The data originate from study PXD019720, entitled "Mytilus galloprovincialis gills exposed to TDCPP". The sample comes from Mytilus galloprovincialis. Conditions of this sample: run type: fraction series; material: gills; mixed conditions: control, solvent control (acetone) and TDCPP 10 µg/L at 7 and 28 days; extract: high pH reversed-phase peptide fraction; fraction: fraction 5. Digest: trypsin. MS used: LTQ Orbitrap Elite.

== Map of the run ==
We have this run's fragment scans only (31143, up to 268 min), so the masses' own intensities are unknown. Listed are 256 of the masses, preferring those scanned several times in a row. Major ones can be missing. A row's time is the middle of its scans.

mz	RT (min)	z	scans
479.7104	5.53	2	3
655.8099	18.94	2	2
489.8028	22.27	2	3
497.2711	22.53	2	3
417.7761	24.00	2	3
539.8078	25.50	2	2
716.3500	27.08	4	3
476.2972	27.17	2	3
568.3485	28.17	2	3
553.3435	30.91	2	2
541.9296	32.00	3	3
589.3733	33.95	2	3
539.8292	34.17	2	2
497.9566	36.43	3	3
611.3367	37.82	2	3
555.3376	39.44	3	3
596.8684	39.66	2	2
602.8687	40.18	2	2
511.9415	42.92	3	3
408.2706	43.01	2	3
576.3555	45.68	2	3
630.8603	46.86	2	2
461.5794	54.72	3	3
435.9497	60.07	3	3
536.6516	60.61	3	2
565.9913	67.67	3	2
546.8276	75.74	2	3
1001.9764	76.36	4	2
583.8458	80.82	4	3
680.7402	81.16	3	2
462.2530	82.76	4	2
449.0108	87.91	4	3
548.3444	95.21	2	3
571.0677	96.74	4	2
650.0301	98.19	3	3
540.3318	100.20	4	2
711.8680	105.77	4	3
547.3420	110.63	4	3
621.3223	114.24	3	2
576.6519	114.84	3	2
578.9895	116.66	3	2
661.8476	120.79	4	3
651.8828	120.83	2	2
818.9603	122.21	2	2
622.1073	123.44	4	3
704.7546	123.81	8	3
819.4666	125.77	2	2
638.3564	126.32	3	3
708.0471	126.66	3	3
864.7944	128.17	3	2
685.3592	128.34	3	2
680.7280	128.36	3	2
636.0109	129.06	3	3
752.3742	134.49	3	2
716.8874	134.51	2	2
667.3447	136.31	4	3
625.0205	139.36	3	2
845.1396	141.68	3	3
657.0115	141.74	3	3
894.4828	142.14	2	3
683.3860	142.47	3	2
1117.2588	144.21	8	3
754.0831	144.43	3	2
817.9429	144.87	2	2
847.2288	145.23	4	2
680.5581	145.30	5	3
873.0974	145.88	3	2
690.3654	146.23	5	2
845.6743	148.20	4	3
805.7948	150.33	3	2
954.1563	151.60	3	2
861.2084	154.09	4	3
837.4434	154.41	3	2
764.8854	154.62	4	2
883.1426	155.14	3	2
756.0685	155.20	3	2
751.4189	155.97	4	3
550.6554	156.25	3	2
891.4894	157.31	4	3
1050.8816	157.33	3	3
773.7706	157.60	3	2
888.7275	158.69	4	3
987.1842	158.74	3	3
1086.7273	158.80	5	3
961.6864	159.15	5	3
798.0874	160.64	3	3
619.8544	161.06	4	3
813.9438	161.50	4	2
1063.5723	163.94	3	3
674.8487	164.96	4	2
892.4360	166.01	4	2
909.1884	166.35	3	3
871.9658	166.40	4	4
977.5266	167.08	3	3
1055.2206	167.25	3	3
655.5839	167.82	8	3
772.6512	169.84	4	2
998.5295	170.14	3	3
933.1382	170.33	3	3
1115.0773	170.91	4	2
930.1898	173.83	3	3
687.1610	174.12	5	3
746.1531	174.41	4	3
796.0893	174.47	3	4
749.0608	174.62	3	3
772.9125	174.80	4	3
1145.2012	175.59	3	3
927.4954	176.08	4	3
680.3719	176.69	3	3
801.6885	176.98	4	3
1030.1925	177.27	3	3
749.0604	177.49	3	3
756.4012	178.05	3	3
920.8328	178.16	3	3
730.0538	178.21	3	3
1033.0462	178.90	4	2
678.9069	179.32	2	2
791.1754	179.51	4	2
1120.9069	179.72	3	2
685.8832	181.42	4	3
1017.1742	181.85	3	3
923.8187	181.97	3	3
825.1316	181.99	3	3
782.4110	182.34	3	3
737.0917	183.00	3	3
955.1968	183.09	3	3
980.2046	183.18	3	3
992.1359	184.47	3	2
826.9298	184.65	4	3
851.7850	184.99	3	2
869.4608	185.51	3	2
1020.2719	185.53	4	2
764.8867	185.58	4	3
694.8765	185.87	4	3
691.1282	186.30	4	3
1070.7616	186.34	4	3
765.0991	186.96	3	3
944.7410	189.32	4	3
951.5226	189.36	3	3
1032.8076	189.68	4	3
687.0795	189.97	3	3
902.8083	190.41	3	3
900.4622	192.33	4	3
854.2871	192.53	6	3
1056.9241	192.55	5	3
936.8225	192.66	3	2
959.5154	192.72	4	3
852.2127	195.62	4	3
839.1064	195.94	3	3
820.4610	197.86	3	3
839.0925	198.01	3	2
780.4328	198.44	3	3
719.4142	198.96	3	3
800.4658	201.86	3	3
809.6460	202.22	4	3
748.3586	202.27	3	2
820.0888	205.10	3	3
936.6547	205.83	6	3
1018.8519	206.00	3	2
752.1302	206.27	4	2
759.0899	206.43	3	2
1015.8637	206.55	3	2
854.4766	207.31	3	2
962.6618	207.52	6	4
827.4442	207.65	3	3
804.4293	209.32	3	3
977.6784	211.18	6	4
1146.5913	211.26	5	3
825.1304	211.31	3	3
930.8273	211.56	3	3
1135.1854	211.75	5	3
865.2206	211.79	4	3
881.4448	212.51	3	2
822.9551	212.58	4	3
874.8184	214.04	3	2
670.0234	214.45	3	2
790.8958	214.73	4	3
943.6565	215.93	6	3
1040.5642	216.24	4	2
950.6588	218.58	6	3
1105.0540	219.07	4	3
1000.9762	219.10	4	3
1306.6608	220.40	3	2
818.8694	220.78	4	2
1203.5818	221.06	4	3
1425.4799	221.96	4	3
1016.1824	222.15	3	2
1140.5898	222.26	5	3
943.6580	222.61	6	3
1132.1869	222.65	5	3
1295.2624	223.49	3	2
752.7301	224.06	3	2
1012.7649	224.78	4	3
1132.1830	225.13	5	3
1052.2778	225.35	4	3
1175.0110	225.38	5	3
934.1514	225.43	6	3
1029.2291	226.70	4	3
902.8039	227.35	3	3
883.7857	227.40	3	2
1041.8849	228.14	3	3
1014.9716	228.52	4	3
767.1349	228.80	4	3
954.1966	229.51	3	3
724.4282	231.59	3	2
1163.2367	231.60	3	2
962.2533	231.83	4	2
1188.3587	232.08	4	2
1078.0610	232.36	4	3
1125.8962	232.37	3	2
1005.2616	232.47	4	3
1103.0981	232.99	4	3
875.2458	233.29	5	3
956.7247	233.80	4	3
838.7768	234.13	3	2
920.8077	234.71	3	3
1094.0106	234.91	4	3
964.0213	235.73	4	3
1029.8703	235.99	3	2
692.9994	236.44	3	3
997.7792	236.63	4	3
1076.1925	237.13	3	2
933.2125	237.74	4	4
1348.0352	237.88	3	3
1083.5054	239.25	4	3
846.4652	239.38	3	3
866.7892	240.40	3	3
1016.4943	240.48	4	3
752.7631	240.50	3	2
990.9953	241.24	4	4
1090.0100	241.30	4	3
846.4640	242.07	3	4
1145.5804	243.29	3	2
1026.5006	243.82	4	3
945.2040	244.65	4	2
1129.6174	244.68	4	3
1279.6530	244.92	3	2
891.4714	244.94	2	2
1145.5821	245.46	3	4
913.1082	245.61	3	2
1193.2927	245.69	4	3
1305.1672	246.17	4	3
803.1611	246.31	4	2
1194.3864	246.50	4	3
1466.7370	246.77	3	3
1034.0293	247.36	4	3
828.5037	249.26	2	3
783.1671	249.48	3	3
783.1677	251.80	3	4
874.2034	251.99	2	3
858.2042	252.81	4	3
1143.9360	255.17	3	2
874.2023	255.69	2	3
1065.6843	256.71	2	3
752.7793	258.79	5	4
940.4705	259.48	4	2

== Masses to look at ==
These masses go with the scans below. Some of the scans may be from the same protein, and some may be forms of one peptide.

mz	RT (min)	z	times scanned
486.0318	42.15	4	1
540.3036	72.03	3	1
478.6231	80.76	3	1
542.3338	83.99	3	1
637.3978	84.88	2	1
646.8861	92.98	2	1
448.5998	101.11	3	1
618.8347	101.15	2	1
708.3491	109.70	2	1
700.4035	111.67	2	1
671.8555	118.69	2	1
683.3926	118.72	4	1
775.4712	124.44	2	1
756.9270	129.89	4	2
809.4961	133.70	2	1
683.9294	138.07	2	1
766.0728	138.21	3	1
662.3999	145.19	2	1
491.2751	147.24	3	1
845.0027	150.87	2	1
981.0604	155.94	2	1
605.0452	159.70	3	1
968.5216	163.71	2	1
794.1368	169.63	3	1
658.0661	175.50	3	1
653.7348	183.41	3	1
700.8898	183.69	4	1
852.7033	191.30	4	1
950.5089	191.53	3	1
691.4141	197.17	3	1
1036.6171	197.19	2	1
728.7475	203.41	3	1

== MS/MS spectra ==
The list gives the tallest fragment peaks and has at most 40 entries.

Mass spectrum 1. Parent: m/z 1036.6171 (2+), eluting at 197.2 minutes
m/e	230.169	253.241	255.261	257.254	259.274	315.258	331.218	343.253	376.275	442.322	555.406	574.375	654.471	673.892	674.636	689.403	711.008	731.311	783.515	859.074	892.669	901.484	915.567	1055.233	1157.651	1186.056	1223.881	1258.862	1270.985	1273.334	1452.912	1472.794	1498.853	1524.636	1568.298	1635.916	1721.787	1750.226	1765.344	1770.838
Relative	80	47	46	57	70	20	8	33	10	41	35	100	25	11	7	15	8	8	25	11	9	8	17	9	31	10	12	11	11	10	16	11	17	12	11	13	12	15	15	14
Labelled peaks:
- 230.169: tag ion
- 315.258: a1
- 343.253: b1
- 376.275: y1
- 442.322: b2
- 555.406: b3
- 574.375: y3
- 654.471: b4
- 689.403: y4
- 783.515: b5
- 915.567: y6
- 1157.651: b9
- 1498.853: b12
Peptide: [TMT6plex]-IVLVEASTDLLDPTK[TMT6plex] (prob. 99%)
From: Calponin-homology (CH) domain-containing protein (MGAL_10B049291, A0A8B6DES3)

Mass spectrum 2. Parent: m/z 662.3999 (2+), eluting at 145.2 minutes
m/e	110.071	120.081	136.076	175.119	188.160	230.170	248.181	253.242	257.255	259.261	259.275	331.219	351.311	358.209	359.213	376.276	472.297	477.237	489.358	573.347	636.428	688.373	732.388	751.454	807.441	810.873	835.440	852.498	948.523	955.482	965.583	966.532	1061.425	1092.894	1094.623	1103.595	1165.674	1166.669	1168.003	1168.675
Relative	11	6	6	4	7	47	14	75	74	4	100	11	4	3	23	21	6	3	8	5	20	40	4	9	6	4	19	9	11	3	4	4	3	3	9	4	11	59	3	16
Labelled peaks:
- 120.081: F immonium
- 230.170: tag ion
- 331.219: a1
- 359.213: b1
- 376.276: y1
- 472.297: b2
- 477.237: internal-LTDF
- 489.358: y2
- 573.347: b3
- 636.428: y3
- 688.373: b4
- 751.454: y4
- 807.441: a5
- 835.440: b5
- 852.498: y5
- 948.523: b6
- 965.583: y6
Peptide: [TMT6plex]-ELTDFIK[TMT6plex] (prob. 99%)
From: Dynein heavy chain, axonemal (MGAL_10B063050, A0A8B6DPS1)

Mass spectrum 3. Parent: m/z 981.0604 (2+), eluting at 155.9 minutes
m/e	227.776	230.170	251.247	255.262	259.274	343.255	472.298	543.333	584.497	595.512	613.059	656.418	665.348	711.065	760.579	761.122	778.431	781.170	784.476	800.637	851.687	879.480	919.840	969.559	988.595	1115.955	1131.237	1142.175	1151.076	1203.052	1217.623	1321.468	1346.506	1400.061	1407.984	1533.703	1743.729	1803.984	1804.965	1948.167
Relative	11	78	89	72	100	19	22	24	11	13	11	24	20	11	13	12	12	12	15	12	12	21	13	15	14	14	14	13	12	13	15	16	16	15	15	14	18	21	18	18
Labelled peaks:
- 230.170: tag ion
- 343.255: b1
- 472.298: b2
- 543.333: b3
- 656.418: b4
- 665.348: y3
- 778.431: y4
- 784.476: b5
- 879.480: y5
- 969.559: b7
Peptide: [TMT6plex]-LEALQGQLTLC[Carbamidomethyl]EK[TMT6plex] (prob. 50%); or [TMT6plex]-LEAIQGQLTLC[Carbamidomethyl]EK[TMT6plex] (prob. 50%)
The I/L forms fit the peaks equally well.
From: Dynein heavy chain, axonemal (MGAL_10B063050, A0A8B6DPS1)

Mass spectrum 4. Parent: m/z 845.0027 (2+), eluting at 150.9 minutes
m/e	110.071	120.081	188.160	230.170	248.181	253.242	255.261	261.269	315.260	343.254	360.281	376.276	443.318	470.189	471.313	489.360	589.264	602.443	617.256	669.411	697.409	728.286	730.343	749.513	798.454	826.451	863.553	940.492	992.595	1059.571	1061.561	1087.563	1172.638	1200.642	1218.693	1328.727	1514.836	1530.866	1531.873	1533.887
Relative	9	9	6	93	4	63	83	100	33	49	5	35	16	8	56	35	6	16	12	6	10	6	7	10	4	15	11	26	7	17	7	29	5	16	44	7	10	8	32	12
Labelled peaks:
- 120.081: F immonium
- 230.170: tag ion
- 315.260: a1
- 343.254: b1
- 376.276: y1
- 443.318: a2
- 470.189: internal-PEEN
- 471.313: b2
- 489.360: y2
- 602.443: y3
- 617.256: internal-PEENF
- 669.411: a4
- 697.409: b4
- 730.343: internal-PEENFI
- 749.513: y4
- 798.454: a5
- 826.451: b5
- 863.553: y5
- 940.492: b6
- 992.595: y6
- 1059.571: a7
- 1087.563: b7
- 1200.642: b8
- 1218.693: y8
Peptide: [TMT6plex]-LQPEENFILK[TMT6plex] (prob. 99%)
From: Dynein heavy chain, axonemal (MGAL_10B063050, A0A8B6DPS1)

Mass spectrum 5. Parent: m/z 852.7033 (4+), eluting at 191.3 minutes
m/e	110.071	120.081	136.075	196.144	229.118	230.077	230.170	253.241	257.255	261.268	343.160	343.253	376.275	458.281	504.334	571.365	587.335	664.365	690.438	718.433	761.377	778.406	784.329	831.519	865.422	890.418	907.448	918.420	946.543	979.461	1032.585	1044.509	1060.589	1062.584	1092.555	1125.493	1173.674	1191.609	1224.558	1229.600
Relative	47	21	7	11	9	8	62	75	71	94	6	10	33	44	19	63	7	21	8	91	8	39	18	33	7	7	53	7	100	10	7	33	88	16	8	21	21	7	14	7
Labelled peaks:
- 110.071: H immonium
- 120.081: F immonium
- 136.075: Y immonium
- 229.118: internal-DL
- 230.077: internal-DN
- 230.170: tag ion
- 343.160: internal-LDN
- 343.253: b1
- 376.275: y1
- 458.281: b2
- 504.334: y2
- 571.365: b3
- 587.335: internal-K[TMT6plex]DN
- 664.365: y3
- 690.438: a4
- 718.433: b4
- 761.377: y4-NH3
- 778.406: y4
- 831.519: b5
- 890.418: y5-NH3
- 907.448: y5
- 946.543: b6
- 1032.585: a7
- 1044.509: y6
- 1060.589: b7
- 1173.674: b8
Peptide: [TMT6plex]-IDLFLDNLVNYDK[TMT6plex]DNIHENC[Carbamidomethyl]QK[TMT6plex] (prob. 99%)
From: a variant or close relative of Dynein heavy chain, axonemal (MGAL_10B063050, A0A8B6DPS1)

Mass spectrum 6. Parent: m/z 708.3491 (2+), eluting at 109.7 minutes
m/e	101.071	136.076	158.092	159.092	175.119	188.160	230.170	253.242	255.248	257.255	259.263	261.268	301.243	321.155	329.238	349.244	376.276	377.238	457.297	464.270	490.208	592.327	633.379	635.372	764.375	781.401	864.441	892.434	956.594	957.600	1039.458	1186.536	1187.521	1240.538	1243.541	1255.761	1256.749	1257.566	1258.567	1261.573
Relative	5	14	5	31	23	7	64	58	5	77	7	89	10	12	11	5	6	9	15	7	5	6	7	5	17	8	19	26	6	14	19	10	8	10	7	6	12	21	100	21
Labelled peaks:
- 101.071: Q immonium
- 136.076: Y immonium
- 158.092: y1-NH3
- 159.092: W immonium
- 175.119: y1
- 230.170: tag ion
- 321.155: y2-NH3
- 349.244: a1
- 377.238: b1
- 464.270: b2
- 592.327: b3
- 764.375: b5
- 864.441: a6
- 892.434: b6
- 1039.458: y8
Peptide: [TMT6plex]-FSQDGQWYR (prob. 99%)
From: Staphylococcal nuclease domain-containing protein 1 (MGAL_10B092222A, A0A8B6CGD1)

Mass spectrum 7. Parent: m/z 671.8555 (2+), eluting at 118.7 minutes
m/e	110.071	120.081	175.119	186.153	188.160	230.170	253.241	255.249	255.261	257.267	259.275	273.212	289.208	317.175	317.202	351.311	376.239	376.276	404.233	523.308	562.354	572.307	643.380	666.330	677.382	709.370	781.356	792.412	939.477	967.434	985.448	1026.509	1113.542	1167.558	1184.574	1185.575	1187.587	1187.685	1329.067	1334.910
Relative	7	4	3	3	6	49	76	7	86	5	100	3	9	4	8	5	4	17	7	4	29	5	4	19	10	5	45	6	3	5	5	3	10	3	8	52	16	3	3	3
Labelled peaks:
- 120.081: F immonium
- 230.170: tag ion
- 289.208: a1
- 317.202: b1
- 376.239: a2
- 376.276: y1
- 404.233: b2
- 523.308: a3
- 562.354: y2
- 666.330: b4
- 677.382: y3
- 781.356: b5
- 792.412: y4
- 939.477: y5
- 967.434: b6
- 1026.509: y6
Peptide: [TMT6plex]-SSFDDWK[TMT6plex] (prob. 99%)
From: Dynein heavy chain, axonemal (MGAL_10B063050, A0A8B6DPS1)

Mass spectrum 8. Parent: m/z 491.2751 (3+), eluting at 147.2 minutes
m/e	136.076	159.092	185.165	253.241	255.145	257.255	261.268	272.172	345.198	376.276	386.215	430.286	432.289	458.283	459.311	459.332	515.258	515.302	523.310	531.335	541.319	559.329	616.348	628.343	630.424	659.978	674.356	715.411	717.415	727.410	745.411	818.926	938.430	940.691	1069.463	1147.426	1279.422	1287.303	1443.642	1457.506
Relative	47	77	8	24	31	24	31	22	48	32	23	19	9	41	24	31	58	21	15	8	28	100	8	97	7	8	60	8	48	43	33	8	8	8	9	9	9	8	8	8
Labelled peaks:
- 159.092: W immonium
- 255.145: y2-NH3
- 272.172: y2
- 345.198: b1
- 386.215: y3
- 430.286: a2
- 458.283: b2
- 515.258: y4
- 531.335: a3
- 541.319: b3-H2O
- 559.329: b3
- 628.343: y5
- 717.415: a4
- 727.410: y6
- 745.411: b4
Peptide: [TMT6plex]-DITWVIENPR (prob. 99%)
From: Staphylococcal nuclease domain-containing protein 1 (MGAL_10B092222A, A0A8B6CGD1)

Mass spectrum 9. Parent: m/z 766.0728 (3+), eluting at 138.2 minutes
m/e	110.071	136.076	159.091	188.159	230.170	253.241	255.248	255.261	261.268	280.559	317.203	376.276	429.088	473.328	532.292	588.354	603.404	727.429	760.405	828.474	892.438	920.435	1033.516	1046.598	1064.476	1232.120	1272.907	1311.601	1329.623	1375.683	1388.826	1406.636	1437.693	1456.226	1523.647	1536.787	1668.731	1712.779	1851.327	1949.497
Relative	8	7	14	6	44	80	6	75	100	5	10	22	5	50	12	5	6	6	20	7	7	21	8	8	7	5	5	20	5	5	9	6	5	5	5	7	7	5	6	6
Labelled peaks:
- 136.076: Y immonium
- 230.170: tag ion
- 317.203: b1
- 376.276: y1
- 473.328: y2
- 532.292: b3
- 588.354: y3
- 727.429: y4-NH3
- 760.405: b5
- 892.438: a6
- 920.435: b6
- 1033.516: b7
- 1311.601: b9
- 1536.787: y10
Peptide: [TMT6plex]-STNLDC[Carbamidomethyl]IYDQLRDPK[TMT6plex] (prob. 99%)
From: Dynein heavy chain, axonemal (MGAL_10B063050, A0A8B6DPS1)

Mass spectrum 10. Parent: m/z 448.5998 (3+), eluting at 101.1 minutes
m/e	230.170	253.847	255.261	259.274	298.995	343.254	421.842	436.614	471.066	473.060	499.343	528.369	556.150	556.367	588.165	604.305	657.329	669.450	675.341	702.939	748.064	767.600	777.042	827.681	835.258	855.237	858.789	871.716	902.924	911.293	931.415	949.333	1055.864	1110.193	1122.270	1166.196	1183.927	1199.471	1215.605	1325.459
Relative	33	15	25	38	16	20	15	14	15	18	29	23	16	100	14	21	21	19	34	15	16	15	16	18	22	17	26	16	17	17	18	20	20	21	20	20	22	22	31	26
Labelled peaks:
- 230.170: tag ion
- 343.254: b1
- 499.343: b3
- 528.369: a4
- 556.367: b4
- 604.305: y5
- 657.329: y6-H2O
- 669.450: b5
- 675.341: y6
Peptide: [TMT6plex]-LVGGLASENVR (prob. 99%)
From: Dynein heavy chain, axonemal (MGAL_10B063050, A0A8B6DPS1)

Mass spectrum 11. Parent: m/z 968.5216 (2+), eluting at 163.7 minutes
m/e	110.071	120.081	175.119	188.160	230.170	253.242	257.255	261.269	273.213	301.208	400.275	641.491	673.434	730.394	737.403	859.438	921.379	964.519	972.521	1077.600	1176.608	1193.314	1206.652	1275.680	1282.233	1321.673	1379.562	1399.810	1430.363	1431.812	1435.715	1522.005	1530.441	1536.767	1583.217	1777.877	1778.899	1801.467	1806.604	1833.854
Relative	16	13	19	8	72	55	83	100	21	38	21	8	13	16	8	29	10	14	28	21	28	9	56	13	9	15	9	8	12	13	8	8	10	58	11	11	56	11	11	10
Labelled peaks:
- 120.081: F immonium
- 175.119: y1
- 230.170: tag ion
- 273.213: a1
- 301.208: b1
- 400.275: b2
- 730.394: b5
- 859.438: b6
- 964.519: y9
- 972.521: b7
- 1077.600: y10
- 1176.608: b9
- 1206.652: y11
- 1275.680: b10
- 1321.673: y12
- 1435.715: y13
- 1536.767: y14
Peptide: [TMT6plex]-AVTNDELFGVINSATR (prob. 99%)
From: a variant or close relative of Dynein heavy chain, axonemal (MGAL_10B063050, A0A8B6DPS1)

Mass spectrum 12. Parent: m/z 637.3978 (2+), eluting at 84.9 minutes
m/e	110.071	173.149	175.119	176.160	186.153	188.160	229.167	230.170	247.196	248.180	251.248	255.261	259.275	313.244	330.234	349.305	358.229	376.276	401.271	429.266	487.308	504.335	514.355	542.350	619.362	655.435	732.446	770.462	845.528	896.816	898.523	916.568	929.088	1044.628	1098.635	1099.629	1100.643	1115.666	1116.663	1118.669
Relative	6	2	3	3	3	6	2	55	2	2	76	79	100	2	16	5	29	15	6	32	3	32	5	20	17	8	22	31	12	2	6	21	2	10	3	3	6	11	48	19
Labelled peaks:
- 230.170: tag ion
- 330.234: a1
- 358.229: b1
- 376.276: y1
- 401.271: a2
- 429.266: b2
- 487.308: y2-NH3
- 504.335: y2
- 514.355: a3
- 542.350: b3
- 619.362: y3
- 655.435: b4
- 732.446: y4
- 770.462: b5
- 845.528: y5
- 898.523: b6
- 916.568: y6
Peptide: [TMT6plex]-QAILDQK[TMT6plex] (prob. 50%); or [TMT6plex]-QALIDQK[TMT6plex] (prob. 50%)
The I/L forms fit the peaks equally well.
From: Dynein heavy chain, axonemal (MGAL_10B063050, A0A8B6DPS1)

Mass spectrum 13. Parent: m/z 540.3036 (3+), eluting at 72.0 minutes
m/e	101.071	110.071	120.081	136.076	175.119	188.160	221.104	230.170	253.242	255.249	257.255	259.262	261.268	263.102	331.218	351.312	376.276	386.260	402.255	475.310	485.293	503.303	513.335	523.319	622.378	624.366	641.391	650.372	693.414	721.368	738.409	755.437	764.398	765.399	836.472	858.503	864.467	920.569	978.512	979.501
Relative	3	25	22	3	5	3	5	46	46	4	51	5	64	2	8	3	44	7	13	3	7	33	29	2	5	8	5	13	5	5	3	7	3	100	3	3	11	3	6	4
Labelled peaks:
- 101.071: Q immonium
- 110.071: H immonium
- 120.081: F immonium
- 230.170: tag ion
- 263.102: internal-FD
- 331.218: b1
- 376.276: y1
- 402.255: b2
- 475.310: a3
- 485.293: b3-H2O
- 503.303: b3
- 513.335: y2
- 622.378: a4
- 624.366: y3-NH3
- 641.391: y3
- 650.372: b4
- 738.409: y4-NH3
- 755.437: y4
- 765.399: b5
- 836.472: a6
- 864.467: b6
- 978.512: b7
Peptide: [TMT6plex]-TATFDVNQHK[TMT6plex] (prob. 99%)
From: Dynein heavy chain, axonemal (MGAL_10B063050, A0A8B6DPS1)

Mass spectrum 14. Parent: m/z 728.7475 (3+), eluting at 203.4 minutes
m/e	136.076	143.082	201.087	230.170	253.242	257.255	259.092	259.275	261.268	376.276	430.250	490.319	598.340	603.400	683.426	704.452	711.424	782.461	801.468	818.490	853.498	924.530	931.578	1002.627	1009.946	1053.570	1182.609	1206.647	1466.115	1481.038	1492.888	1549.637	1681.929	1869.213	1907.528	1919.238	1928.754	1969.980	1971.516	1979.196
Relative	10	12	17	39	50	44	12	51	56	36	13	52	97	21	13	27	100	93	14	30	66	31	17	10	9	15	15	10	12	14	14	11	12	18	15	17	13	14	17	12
Labelled peaks:
- 143.082: internal-AA
- 201.087: internal-AE
- 230.170: tag ion
- 259.092: internal-EE
- 376.276: y1
- 430.250: b2
- 490.319: y2
- 598.340: b4
- 603.400: y3
- 683.426: a5
- 704.452: y4
- 711.424: b5
- 782.461: b6
- 801.468: y5-NH3
- 818.490: y5
- 853.498: b7
- 924.530: b8
- 931.578: y6
- 1053.570: b9
- 1182.609: b10
Peptide: [TMT6plex]-AEPALAAAEEALNTLNK[TMT6plex] (prob. 99%)
From: a variant or close relative of Dynein heavy chain, axonemal (MGAL_10B063050, A0A8B6DPS1)

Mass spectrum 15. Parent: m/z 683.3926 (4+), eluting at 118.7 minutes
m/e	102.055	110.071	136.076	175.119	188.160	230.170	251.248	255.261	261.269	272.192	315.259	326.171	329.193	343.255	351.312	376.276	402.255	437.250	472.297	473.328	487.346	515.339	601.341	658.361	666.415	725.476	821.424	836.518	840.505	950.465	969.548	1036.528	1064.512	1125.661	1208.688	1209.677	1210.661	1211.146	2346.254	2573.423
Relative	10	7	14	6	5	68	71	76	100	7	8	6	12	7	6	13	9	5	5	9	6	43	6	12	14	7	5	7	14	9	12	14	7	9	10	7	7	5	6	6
Labelled peaks:
- 102.055: E immonium
- 136.076: Y immonium
- 230.170: tag ion
- 315.259: a1
- 343.255: b1
- 376.276: y1
- 472.297: b2
- 601.341: b3
- 658.361: b4
- 821.424: b5
- 950.465: b6
- 1064.512: b7
- 1125.661: y5
Peptide: [TMT6plex]-LEEGYENALK[TMT6plex]DYNK[TMT6plex]K[TMT6plex] (prob. 90%)
From: Dynein heavy chain, axonemal (MGAL_10B063050, A0A8B6DPS1)

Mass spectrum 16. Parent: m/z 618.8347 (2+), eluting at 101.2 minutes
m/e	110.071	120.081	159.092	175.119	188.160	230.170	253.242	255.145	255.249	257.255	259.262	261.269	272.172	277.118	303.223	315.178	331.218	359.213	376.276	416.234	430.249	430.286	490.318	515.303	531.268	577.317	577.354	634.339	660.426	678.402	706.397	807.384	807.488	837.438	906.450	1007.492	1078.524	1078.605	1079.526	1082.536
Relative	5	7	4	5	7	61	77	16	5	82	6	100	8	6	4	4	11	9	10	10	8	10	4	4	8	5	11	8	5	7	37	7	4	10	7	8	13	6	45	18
Labelled peaks:
- 120.081: F immonium
- 175.119: y1
- 230.170: tag ion
- 255.145: y2-NH3
- 272.172: y2
- 303.223: a1
- 331.218: b1
- 430.286: b2
- 531.268: y4
- 577.354: b3
- 678.402: a4
- 706.397: b4
- 807.384: y6
- 837.438: b5
- 906.450: y7
Peptide: [TMT6plex]-TVFEMQPR (prob. 99%)
From: Dynein heavy chain, axonemal (MGAL_10B063050, A0A8B6DPS1)

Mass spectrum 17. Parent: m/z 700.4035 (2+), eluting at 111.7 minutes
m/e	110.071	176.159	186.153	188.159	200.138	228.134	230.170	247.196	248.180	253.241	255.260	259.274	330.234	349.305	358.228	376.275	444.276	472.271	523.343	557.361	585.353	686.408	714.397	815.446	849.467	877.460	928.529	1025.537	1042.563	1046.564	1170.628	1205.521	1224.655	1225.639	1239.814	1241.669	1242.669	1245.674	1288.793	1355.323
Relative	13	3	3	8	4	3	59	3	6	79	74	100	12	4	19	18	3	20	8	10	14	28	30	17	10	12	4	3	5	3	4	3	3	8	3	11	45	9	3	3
Labelled peaks:
- 230.170: tag ion
- 330.234: a1
- 358.228: b1
- 376.275: y1
- 444.276: a2
- 472.271: b2
- 523.343: y2
- 557.361: a3
- 585.353: b3
- 686.408: y3
- 714.397: b4
- 815.446: y4
- 849.467: a5
- 877.460: b5
- 928.529: y5
Peptide: [TMT6plex]-QNLEYFK[TMT6plex] (prob. 95%)
From: Dynein heavy chain, axonemal (MGAL_10B063050, A0A8B6DPS1)

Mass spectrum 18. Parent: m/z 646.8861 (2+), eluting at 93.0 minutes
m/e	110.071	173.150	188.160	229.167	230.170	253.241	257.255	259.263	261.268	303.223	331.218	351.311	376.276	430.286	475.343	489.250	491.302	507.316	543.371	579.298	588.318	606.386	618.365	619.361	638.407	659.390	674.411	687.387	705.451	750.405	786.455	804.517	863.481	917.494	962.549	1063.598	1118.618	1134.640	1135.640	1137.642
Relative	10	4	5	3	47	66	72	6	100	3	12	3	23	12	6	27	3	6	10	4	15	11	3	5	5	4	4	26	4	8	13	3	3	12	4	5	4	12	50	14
Labelled peaks:
- 230.170: tag ion
- 303.223: a1
- 331.218: b1
- 376.276: y1
- 430.286: b2
- 491.302: y2
- 543.371: b3
- 619.361: y3
- 674.411: b4
- 750.405: y4
- 863.481: y5
- 917.494: b6
- 962.549: y6
Peptide: [TMT6plex]-TVLMQDK[TMT6plex] (prob. 90%)
From: a variant or close relative of Dynein heavy chain, axonemal (MGAL_10B063050, A0A8B6DPS1)

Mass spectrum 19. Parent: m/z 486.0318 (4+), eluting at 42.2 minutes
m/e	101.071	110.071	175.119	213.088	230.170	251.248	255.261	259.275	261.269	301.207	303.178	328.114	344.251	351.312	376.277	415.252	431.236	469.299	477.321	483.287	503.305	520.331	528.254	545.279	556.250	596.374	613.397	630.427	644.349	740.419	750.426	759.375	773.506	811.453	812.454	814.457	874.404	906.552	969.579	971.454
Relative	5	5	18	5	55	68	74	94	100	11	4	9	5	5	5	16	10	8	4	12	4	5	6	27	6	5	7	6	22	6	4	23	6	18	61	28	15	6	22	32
Labelled peaks:
- 101.071: Q immonium
- 175.119: y1
- 230.170: tag ion
- 303.178: y2
- 328.114: internal-PDD
- 431.236: y3
- 477.321: b5-NH3²⁺
- 483.287: b3-NH3
- 528.254: y4-NH3
- 545.279: y4
- 596.374: b4-NH3
- 613.397: b4
- 644.349: y5
- 759.375: y6
- 811.453: b11-NH3²⁺
- 874.404: y7
- 971.454: y8
Peptide: [TMT6plex]-RGGLK[TMT6plex]PDDVNQQR (prob. 99%)
From: Staphylococcal nuclease domain-containing protein 1 (MGAL_10B092222A, A0A8B6CGD1)

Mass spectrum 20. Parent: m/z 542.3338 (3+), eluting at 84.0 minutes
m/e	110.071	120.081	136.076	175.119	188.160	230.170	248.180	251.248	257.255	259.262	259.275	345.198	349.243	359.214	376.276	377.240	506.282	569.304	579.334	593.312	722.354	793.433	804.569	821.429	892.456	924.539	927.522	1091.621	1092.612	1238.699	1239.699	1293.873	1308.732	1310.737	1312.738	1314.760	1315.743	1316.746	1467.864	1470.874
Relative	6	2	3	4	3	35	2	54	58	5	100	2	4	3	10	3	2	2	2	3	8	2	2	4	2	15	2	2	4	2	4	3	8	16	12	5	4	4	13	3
Labelled peaks:
- 120.081: F immonium
- 230.170: tag ion
- 349.243: a1
- 376.276: y1
- 377.240: b1
- 593.312: b3
- 722.354: b4
- 793.433: a5
- 804.569: y3
- 821.429: b5
- 892.456: b6
Peptide: [TMT6plex]-FSEEVAK[TMT6plex]K[TMT6plex] (prob. 90%)
From: Dynein heavy chain, axonemal (MGAL_10B063050, A0A8B6DPS1)

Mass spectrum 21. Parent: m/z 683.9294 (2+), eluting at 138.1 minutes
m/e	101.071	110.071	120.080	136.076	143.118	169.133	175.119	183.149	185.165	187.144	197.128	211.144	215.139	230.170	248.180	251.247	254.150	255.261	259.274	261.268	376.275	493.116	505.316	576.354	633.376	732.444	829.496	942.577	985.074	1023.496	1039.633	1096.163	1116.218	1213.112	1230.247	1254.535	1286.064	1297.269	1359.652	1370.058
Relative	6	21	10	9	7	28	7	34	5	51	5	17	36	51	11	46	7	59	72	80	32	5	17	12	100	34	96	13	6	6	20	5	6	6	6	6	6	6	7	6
Labelled peaks:
- 183.149: internal-LP-CO
- 187.144: a2
- 197.128: b2-H2O
- 211.144: internal-LP
- 215.139: b2
- 230.170: tag ion
- 254.150: internal-PVG
- 376.275: y1
- 505.316: y2
- 576.354: y3
- 633.376: y4
- 732.444: y5
- 829.496: y6
- 942.577: y7
- 1039.633: y8
Peptide: TLLPLPVGAEK[TMT6plex] (prob. 99%)
From: Dynein heavy chain, axonemal (MGAL_10B063050, A0A8B6DPS1)

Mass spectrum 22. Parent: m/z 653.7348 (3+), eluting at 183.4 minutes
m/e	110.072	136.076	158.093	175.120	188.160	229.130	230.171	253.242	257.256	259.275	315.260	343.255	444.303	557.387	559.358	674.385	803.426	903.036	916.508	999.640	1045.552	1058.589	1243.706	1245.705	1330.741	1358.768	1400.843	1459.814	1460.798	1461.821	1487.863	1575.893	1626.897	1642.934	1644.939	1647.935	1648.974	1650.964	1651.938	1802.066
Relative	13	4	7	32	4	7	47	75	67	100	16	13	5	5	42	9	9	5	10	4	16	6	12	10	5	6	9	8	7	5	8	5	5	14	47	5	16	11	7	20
Labelled peaks:
- 158.093: y1-NH3
- 175.120: y1
- 229.130: y2-NH3
- 230.171: tag ion
- 315.260: a1
- 343.255: b1
- 444.303: b2
- 557.387: b3
- 559.358: y5
- 674.385: y6
- 803.426: y7
- 916.508: y8
- 1045.552: y9
- 1400.843: b8
- 1487.863: b9
Peptide: [TMT6plex]-ITLK[TMT6plex]ELEDSLLAR (prob. 50%); or [TMT6plex]-ITIK[TMT6plex]ELEDSLLAR (prob. 50%)
The I/L forms fit the peaks equally well.
From: Dynein heavy chain, axonemal (MGAL_10B063050, A0A8B6DPS1)

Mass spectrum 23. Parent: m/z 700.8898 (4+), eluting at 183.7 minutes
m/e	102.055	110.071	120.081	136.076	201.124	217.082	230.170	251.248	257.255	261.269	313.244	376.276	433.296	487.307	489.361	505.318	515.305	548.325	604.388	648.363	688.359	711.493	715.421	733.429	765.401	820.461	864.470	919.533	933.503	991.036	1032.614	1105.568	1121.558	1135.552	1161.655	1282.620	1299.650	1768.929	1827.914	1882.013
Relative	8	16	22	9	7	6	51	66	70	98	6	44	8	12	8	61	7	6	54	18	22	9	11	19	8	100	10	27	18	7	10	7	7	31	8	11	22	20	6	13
Labelled peaks:
- 102.055: E immonium
- 120.081: F immonium
- 217.082: internal-SE
- 230.170: tag ion
- 376.276: y1
- 487.307: y2-H2O
- 505.318: y2
- 604.388: y3
- 648.363: b3
- 688.359: b4-NH3
- 715.421: y4-H2O
- 733.429: y4
- 820.461: y5
- 919.533: y6
- 933.503: b6
- 991.036: b13²⁺
- 1032.614: y7
- 1135.552: b8
- 1161.655: y8
- 1282.620: b9
- 1768.929: b11
- 1882.013: b12
Peptide: [TMT6plex]-RFDGIDSDFK[TMT6plex]ELVSEVEK[TMT6plex] (prob. 99%)
From: Dynein heavy chain, axonemal (MGAL_10B063050, A0A8B6DPS1)

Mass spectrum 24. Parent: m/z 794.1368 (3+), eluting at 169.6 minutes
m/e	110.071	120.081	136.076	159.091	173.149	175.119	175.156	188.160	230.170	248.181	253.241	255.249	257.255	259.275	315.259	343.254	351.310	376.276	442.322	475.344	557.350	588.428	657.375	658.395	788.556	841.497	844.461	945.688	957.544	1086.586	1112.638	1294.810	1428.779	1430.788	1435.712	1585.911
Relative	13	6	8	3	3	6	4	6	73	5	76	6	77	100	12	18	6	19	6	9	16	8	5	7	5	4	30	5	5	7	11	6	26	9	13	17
Labelled peaks:
- 136.076: Y immonium
- 230.170: tag ion
- 315.259: a1
- 343.254: b1
- 376.276: y1
- 442.322: b2
- 475.344: y2
- 557.350: b3
- 588.428: y3
- 658.395: b4
- 844.461: b6
- 945.688: y4
- 957.544: b7
- 1086.586: b8
- 1294.810: y7
- 1435.712: b11
Peptide: [TMT6plex]-LVDTADLEAYDK[TMT6plex]LVK[TMT6plex] (prob. 99%)
From: Dynein heavy chain, axonemal (MGAL_10B063050, A0A8B6DPS1)

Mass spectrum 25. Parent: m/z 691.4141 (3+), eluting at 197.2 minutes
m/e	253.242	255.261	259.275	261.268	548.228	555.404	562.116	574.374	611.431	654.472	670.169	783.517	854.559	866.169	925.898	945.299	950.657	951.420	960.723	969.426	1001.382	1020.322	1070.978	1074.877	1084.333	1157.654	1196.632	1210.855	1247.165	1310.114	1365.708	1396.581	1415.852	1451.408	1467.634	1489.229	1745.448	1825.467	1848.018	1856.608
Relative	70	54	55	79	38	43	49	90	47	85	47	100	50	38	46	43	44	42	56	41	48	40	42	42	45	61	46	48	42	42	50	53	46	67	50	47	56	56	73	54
The same neutral mass as scan 1, in a different charge state and at about the same time. The peaks in common include scan 1's b3, b4, b5, b9 and y3.
Labelled peaks:
- 555.404: b3
- 574.374: y3
- 654.472: b4
- 783.517: b5
- 854.559: b6
- 1157.654: b9
Peptide: [TMT6plex]-IVLVEASTDLLDPTK[TMT6plex] (prob. 90%)
From: Calponin-homology (CH) domain-containing protein (MGAL_10B049291, A0A8B6DES3)

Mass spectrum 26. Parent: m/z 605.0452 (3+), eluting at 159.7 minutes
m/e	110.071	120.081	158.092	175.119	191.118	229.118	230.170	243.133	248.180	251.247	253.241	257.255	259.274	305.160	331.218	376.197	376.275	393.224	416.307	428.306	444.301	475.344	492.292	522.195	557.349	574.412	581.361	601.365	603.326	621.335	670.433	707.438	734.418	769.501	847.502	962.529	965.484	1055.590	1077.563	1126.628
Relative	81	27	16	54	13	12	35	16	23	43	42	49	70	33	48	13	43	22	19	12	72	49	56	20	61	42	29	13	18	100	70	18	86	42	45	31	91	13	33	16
Labelled peaks:
- 230.170: tag ion
- 376.275: y1
- 428.306: b2
- 475.344: y2
- 557.349: b3
- 574.412: y3
- 670.433: b4
- 769.501: b5
- 1055.590: b8
- 1126.628: b9
Peptide: [TMT6plex]-VVEIVNGDALVVK[TMT6plex] (prob. 99%)
From: Staphylococcal nuclease domain-containing protein 1 (MGAL_10B092222A, A0A8B6CGD1)

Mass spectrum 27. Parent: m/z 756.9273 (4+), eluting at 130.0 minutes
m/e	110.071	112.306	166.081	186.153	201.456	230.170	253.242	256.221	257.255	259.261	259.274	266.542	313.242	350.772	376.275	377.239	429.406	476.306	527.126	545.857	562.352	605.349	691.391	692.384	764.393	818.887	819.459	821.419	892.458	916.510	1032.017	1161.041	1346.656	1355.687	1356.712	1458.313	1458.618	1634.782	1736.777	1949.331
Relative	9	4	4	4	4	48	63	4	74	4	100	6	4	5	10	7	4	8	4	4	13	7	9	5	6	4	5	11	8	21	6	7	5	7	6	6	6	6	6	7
Labelled peaks:
- 230.170: tag ion
- 376.275: y1
- 377.239: b1
- 476.306: b2
- 562.352: y2
- 605.349: b3
- 691.391: y3
- 692.384: b4
- 819.459: y4
- 821.419: b5
- 892.458: b6
- 916.510: y5
Peptide: [TMT6plex]-FVESEAPEK[TMT6plex]EK[TMT6plex]FPQEWK[TMT6plex] (prob. 99%)
From: Dynein heavy chain, axonemal (MGAL_10B063050, A0A8B6DPS1)

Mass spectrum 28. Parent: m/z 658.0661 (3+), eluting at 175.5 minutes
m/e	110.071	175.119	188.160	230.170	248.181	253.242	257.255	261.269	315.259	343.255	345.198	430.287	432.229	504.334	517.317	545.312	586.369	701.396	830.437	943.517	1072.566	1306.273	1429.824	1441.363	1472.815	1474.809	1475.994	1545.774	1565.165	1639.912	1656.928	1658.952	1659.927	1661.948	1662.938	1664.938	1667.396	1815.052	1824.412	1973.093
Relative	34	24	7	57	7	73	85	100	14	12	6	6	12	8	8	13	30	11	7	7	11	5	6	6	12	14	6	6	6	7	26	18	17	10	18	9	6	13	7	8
Labelled peaks:
- 175.119: y1
- 230.170: tag ion
- 315.259: a1
- 343.255: b1
- 430.287: b2
- 586.369: y5
- 701.396: y6
- 830.437: y7
- 943.517: y8
- 1072.566: y9
- 1429.824: y10
Peptide: [TMT6plex]-ISLK[TMT6plex]ELEDNLLAR (prob. 99%)
From: a variant or close relative of Dynein heavy chain, axonemal (MGAL_10B063050, A0A8B6DPS1)

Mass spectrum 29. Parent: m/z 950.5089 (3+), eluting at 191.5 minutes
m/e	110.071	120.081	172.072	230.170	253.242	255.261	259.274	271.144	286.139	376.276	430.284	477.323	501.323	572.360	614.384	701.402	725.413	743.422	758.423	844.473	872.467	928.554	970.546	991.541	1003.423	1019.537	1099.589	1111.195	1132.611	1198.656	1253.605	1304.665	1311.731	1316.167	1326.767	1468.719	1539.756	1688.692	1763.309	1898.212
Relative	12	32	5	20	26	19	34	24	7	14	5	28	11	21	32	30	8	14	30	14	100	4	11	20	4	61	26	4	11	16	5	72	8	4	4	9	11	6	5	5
Labelled peaks:
- 110.071: H immonium
- 120.081: F immonium
- 172.072: internal-GN
- 230.170: tag ion
- 286.139: internal-LGD
- 376.276: y1
- 430.284: b2
- 477.323: y2
- 501.323: b3
- 572.360: b4
- 614.384: y3
- 701.402: b5
- 725.413: y4-H2O
- 743.422: y4
- 758.423: b6
- 844.473: a7
- 872.467: b7
- 970.546: y6
- 991.541: a8
- 1019.537: b8
- 1099.589: y7
- 1132.611: b9
- 1198.656: y8
- 1304.665: b11
- 1311.731: y9
Peptide: [TMT6plex]-LSAAEGNFLGDYALVENLEHTK[TMT6plex] (prob. 99%)
From: Dynein heavy chain, axonemal (MGAL_10B063050, A0A8B6DPS1)

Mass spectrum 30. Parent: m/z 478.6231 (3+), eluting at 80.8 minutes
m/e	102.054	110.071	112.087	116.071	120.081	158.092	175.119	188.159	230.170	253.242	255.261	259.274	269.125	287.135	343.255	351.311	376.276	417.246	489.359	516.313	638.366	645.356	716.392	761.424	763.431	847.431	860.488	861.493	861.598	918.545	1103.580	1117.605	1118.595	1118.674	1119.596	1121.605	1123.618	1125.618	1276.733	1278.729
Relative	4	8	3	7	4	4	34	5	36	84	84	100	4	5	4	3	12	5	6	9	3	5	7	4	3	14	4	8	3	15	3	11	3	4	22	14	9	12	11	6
Labelled peaks:
- 102.054: E immonium
- 112.087: R-NH3 immonium
- 158.092: y1-NH3
- 175.119: y1
- 230.170: tag ion
- 287.135: y2-NH3
- 417.246: y3
- 516.313: y4
- 645.356: y5
- 716.392: y6
- 847.431: y7
- 918.545: b4
Peptide: [TMT6plex]-K[TMT6plex]MAEVLER (prob. 99%)
From: Dynein heavy chain, axonemal (MGAL_10B063050, A0A8B6DPS1)

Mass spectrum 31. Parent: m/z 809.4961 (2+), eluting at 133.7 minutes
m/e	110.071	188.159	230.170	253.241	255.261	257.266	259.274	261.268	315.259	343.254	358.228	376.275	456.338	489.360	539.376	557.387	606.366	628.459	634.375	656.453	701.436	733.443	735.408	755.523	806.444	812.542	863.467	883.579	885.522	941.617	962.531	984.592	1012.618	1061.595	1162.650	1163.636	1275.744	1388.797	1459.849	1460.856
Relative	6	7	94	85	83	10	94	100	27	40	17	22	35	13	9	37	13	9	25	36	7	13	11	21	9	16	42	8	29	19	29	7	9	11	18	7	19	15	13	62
Labelled peaks:
- 230.170: tag ion
- 315.259: a1
- 343.254: b1
- 376.275: y1
- 456.338: b2
- 539.376: b3-H2O
- 557.387: b3
- 606.366: y3
- 628.459: a4
- 656.453: b4
- 735.408: y4
- 755.523: b5
- 806.444: y5
- 812.542: b6
- 863.467: y6
- 883.579: b7
- 962.531: y7
- 1012.618: b8
- 1061.595: y8
- 1162.650: y9
- 1275.744: y10
Peptide: [TMT6plex]-LITVVGAETEK[TMT6plex] (prob. 99%)
From: a variant or close relative of Dynein heavy chain, axonemal (MGAL_10B063050, A0A8B6DPS1)

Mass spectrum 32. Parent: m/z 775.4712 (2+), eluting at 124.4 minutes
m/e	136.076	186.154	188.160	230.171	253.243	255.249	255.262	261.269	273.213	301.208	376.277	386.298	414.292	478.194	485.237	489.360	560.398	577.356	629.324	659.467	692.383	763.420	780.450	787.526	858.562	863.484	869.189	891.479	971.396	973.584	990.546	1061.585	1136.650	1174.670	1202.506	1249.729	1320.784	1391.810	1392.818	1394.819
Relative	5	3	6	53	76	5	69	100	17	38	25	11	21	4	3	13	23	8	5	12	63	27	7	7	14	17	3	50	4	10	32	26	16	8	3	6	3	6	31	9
Labelled peaks:
- 136.076: Y immonium
- 230.171: tag ion
- 273.213: a1
- 301.208: b1
- 376.277: y1
- 386.298: a2
- 414.292: b2
- 478.194: internal-YDAQ
- 489.360: y2
- 560.398: y3
- 577.356: b3
- 659.467: y4
- 692.383: b4
- 763.420: b5
- 787.526: y5
- 858.562: y6
- 863.484: a6
- 891.479: b6
- 973.584: y7
- 990.546: b7
- 1061.585: b8
- 1136.650: y8
- 1174.670: b9
- 1249.729: y9
Peptide: [TMT6plex]-AIYDAQVAIK[TMT6plex] (prob. 99%)
From: Dynein heavy chain, axonemal (MGAL_10B063050, A0A8B6DPS1)

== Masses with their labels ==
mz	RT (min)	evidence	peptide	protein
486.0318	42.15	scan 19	[TMT6plex]-RGGLK[TMT6plex]PDDVNQQR	Staphylococcal nuclease domain-containing protein 1 (A0A8B6CGD1)
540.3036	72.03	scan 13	[TMT6plex]-TATFDVNQHK[TMT6plex]	Dynein heavy chain, axonemal (A0A8B6DPS1)
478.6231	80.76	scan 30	[TMT6plex]-K[TMT6plex]MAEVLER	Dynein heavy chain, axonemal (A0A8B6DPS1)
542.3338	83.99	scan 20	[TMT6plex]-FSEEVAK[TMT6plex]K[TMT6plex]	Dynein heavy chain, axonemal (A0A8B6DPS1)
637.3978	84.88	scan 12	[TMT6plex]-QAILDQK[TMT6plex] (I or L uncertain)	Dynein heavy chain, axonemal (A0A8B6DPS1)
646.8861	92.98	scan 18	[TMT6plex]-TVLMQDK[TMT6plex]	a variant or close relative of Dynein heavy chain, axonemal (A0A8B6DPS1)
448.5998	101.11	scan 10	[TMT6plex]-LVGGLASENVR	Dynein heavy chain, axonemal (A0A8B6DPS1)
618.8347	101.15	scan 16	[TMT6plex]-TVFEMQPR	Dynein heavy chain, axonemal (A0A8B6DPS1)
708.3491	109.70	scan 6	[TMT6plex]-FSQDGQWYR	Staphylococcal nuclease domain-containing protein 1 (A0A8B6CGD1)
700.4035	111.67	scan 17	[TMT6plex]-QNLEYFK[TMT6plex]	Dynein heavy chain, axonemal (A0A8B6DPS1)
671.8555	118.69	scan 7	[TMT6plex]-SSFDDWK[TMT6plex]	Dynein heavy chain, axonemal (A0A8B6DPS1)
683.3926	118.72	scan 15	[TMT6plex]-LEEGYENALK[TMT6plex]DYNK[TMT6plex]K[TMT6plex]	Dynein heavy chain, axonemal (A0A8B6DPS1)
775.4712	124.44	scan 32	[TMT6plex]-AIYDAQVAIK[TMT6plex]	Dynein heavy chain, axonemal (A0A8B6DPS1)
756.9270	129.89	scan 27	[TMT6plex]-FVESEAPEK[TMT6plex]EK[TMT6plex]FPQEWK[TMT6plex]	Dynein heavy chain, axonemal (A0A8B6DPS1)
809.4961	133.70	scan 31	[TMT6plex]-LITVVGAETEK[TMT6plex]	a variant or close relative of Dynein heavy chain, axonemal (A0A8B6DPS1)
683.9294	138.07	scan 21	TLLPLPVGAEK[TMT6plex]	Dynein heavy chain, axonemal (A0A8B6DPS1)
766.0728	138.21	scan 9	[TMT6plex]-STNLDC[Carbamidomethyl]IYDQLRDPK[TMT6plex]	Dynein heavy chain, axonemal (A0A8B6DPS1)
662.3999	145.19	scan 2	[TMT6plex]-ELTDFIK[TMT6plex]	Dynein heavy chain, axonemal (A0A8B6DPS1)
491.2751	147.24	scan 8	[TMT6plex]-DITWVIENPR	Staphylococcal nuclease domain-containing protein 1 (A0A8B6CGD1)
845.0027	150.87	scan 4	[TMT6plex]-LQPEENFILK[TMT6plex]	Dynein heavy chain, axonemal (A0A8B6DPS1)
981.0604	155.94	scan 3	[TMT6plex]-LEALQGQLTLC[Carbamidomethyl]EK[TMT6plex] (I or L uncertain)	Dynein heavy chain, axonemal (A0A8B6DPS1)
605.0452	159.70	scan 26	[TMT6plex]-VVEIVNGDALVVK[TMT6plex]	Staphylococcal nuclease domain-containing protein 1 (A0A8B6CGD1)
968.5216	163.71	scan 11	[TMT6plex]-AVTNDELFGVINSATR	a variant or close relative of Dynein heavy chain, axonemal (A0A8B6DPS1)
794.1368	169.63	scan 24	[TMT6plex]-LVDTADLEAYDK[TMT6plex]LVK[TMT6plex]	Dynein heavy chain, axonemal (A0A8B6DPS1)
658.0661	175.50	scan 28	[TMT6plex]-ISLK[TMT6plex]ELEDNLLAR	a variant or close relative of Dynein heavy chain, axonemal (A0A8B6DPS1)
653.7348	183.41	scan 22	[TMT6plex]-ITLK[TMT6plex]ELEDSLLAR (I or L uncertain)	Dynein heavy chain, axonemal (A0A8B6DPS1)
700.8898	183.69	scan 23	[TMT6plex]-RFDGIDSDFK[TMT6plex]ELVSEVEK[TMT6plex]	Dynein heavy chain, axonemal (A0A8B6DPS1)
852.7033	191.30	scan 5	[TMT6plex]-IDLFLDNLVNYDK[TMT6plex]DNIHENC[Carbamidomethyl]QK[TMT6plex]	a variant or close relative of Dynein heavy chain, axonemal (A0A8B6DPS1)
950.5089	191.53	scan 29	[TMT6plex]-LSAAEGNFLGDYALVENLEHTK[TMT6plex]	Dynein heavy chain, axonemal (A0A8B6DPS1)
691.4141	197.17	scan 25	[TMT6plex]-IVLVEASTDLLDPTK[TMT6plex]	Calponin-homology (CH) domain-containing protein (A0A8B6DES3)
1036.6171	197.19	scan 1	[TMT6plex]-IVLVEASTDLLDPTK[TMT6plex]	Calponin-homology (CH) domain-containing protein (A0A8B6DES3)
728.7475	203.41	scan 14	[TMT6plex]-AEPALAAAEEALNTLNK[TMT6plex]	a variant or close relative of Dynein heavy chain, axonemal (A0A8B6DPS1)

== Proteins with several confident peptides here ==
- Scans 2, 3, 4, 5, 7, 9, 10, 11, 12, 13, 14, 15, 16, 17, 18, 20, 21, 22, 23, 24, 27, 28, 29, 30, 31 and 32: 26 peptides of Dynein heavy chain, axonemal (MGAL_10B063050, A0A8B6DPS1) or of its close relatives.
- Scans 6, 8, 19 and 26: 4 peptides of Staphylococcal nuclease domain-containing protein 1 (MGAL_10B092222A, A0A8B6CGD1). These scans cover residues 189-201, 227-236, 399-411 and 788-796 of its 955 residues.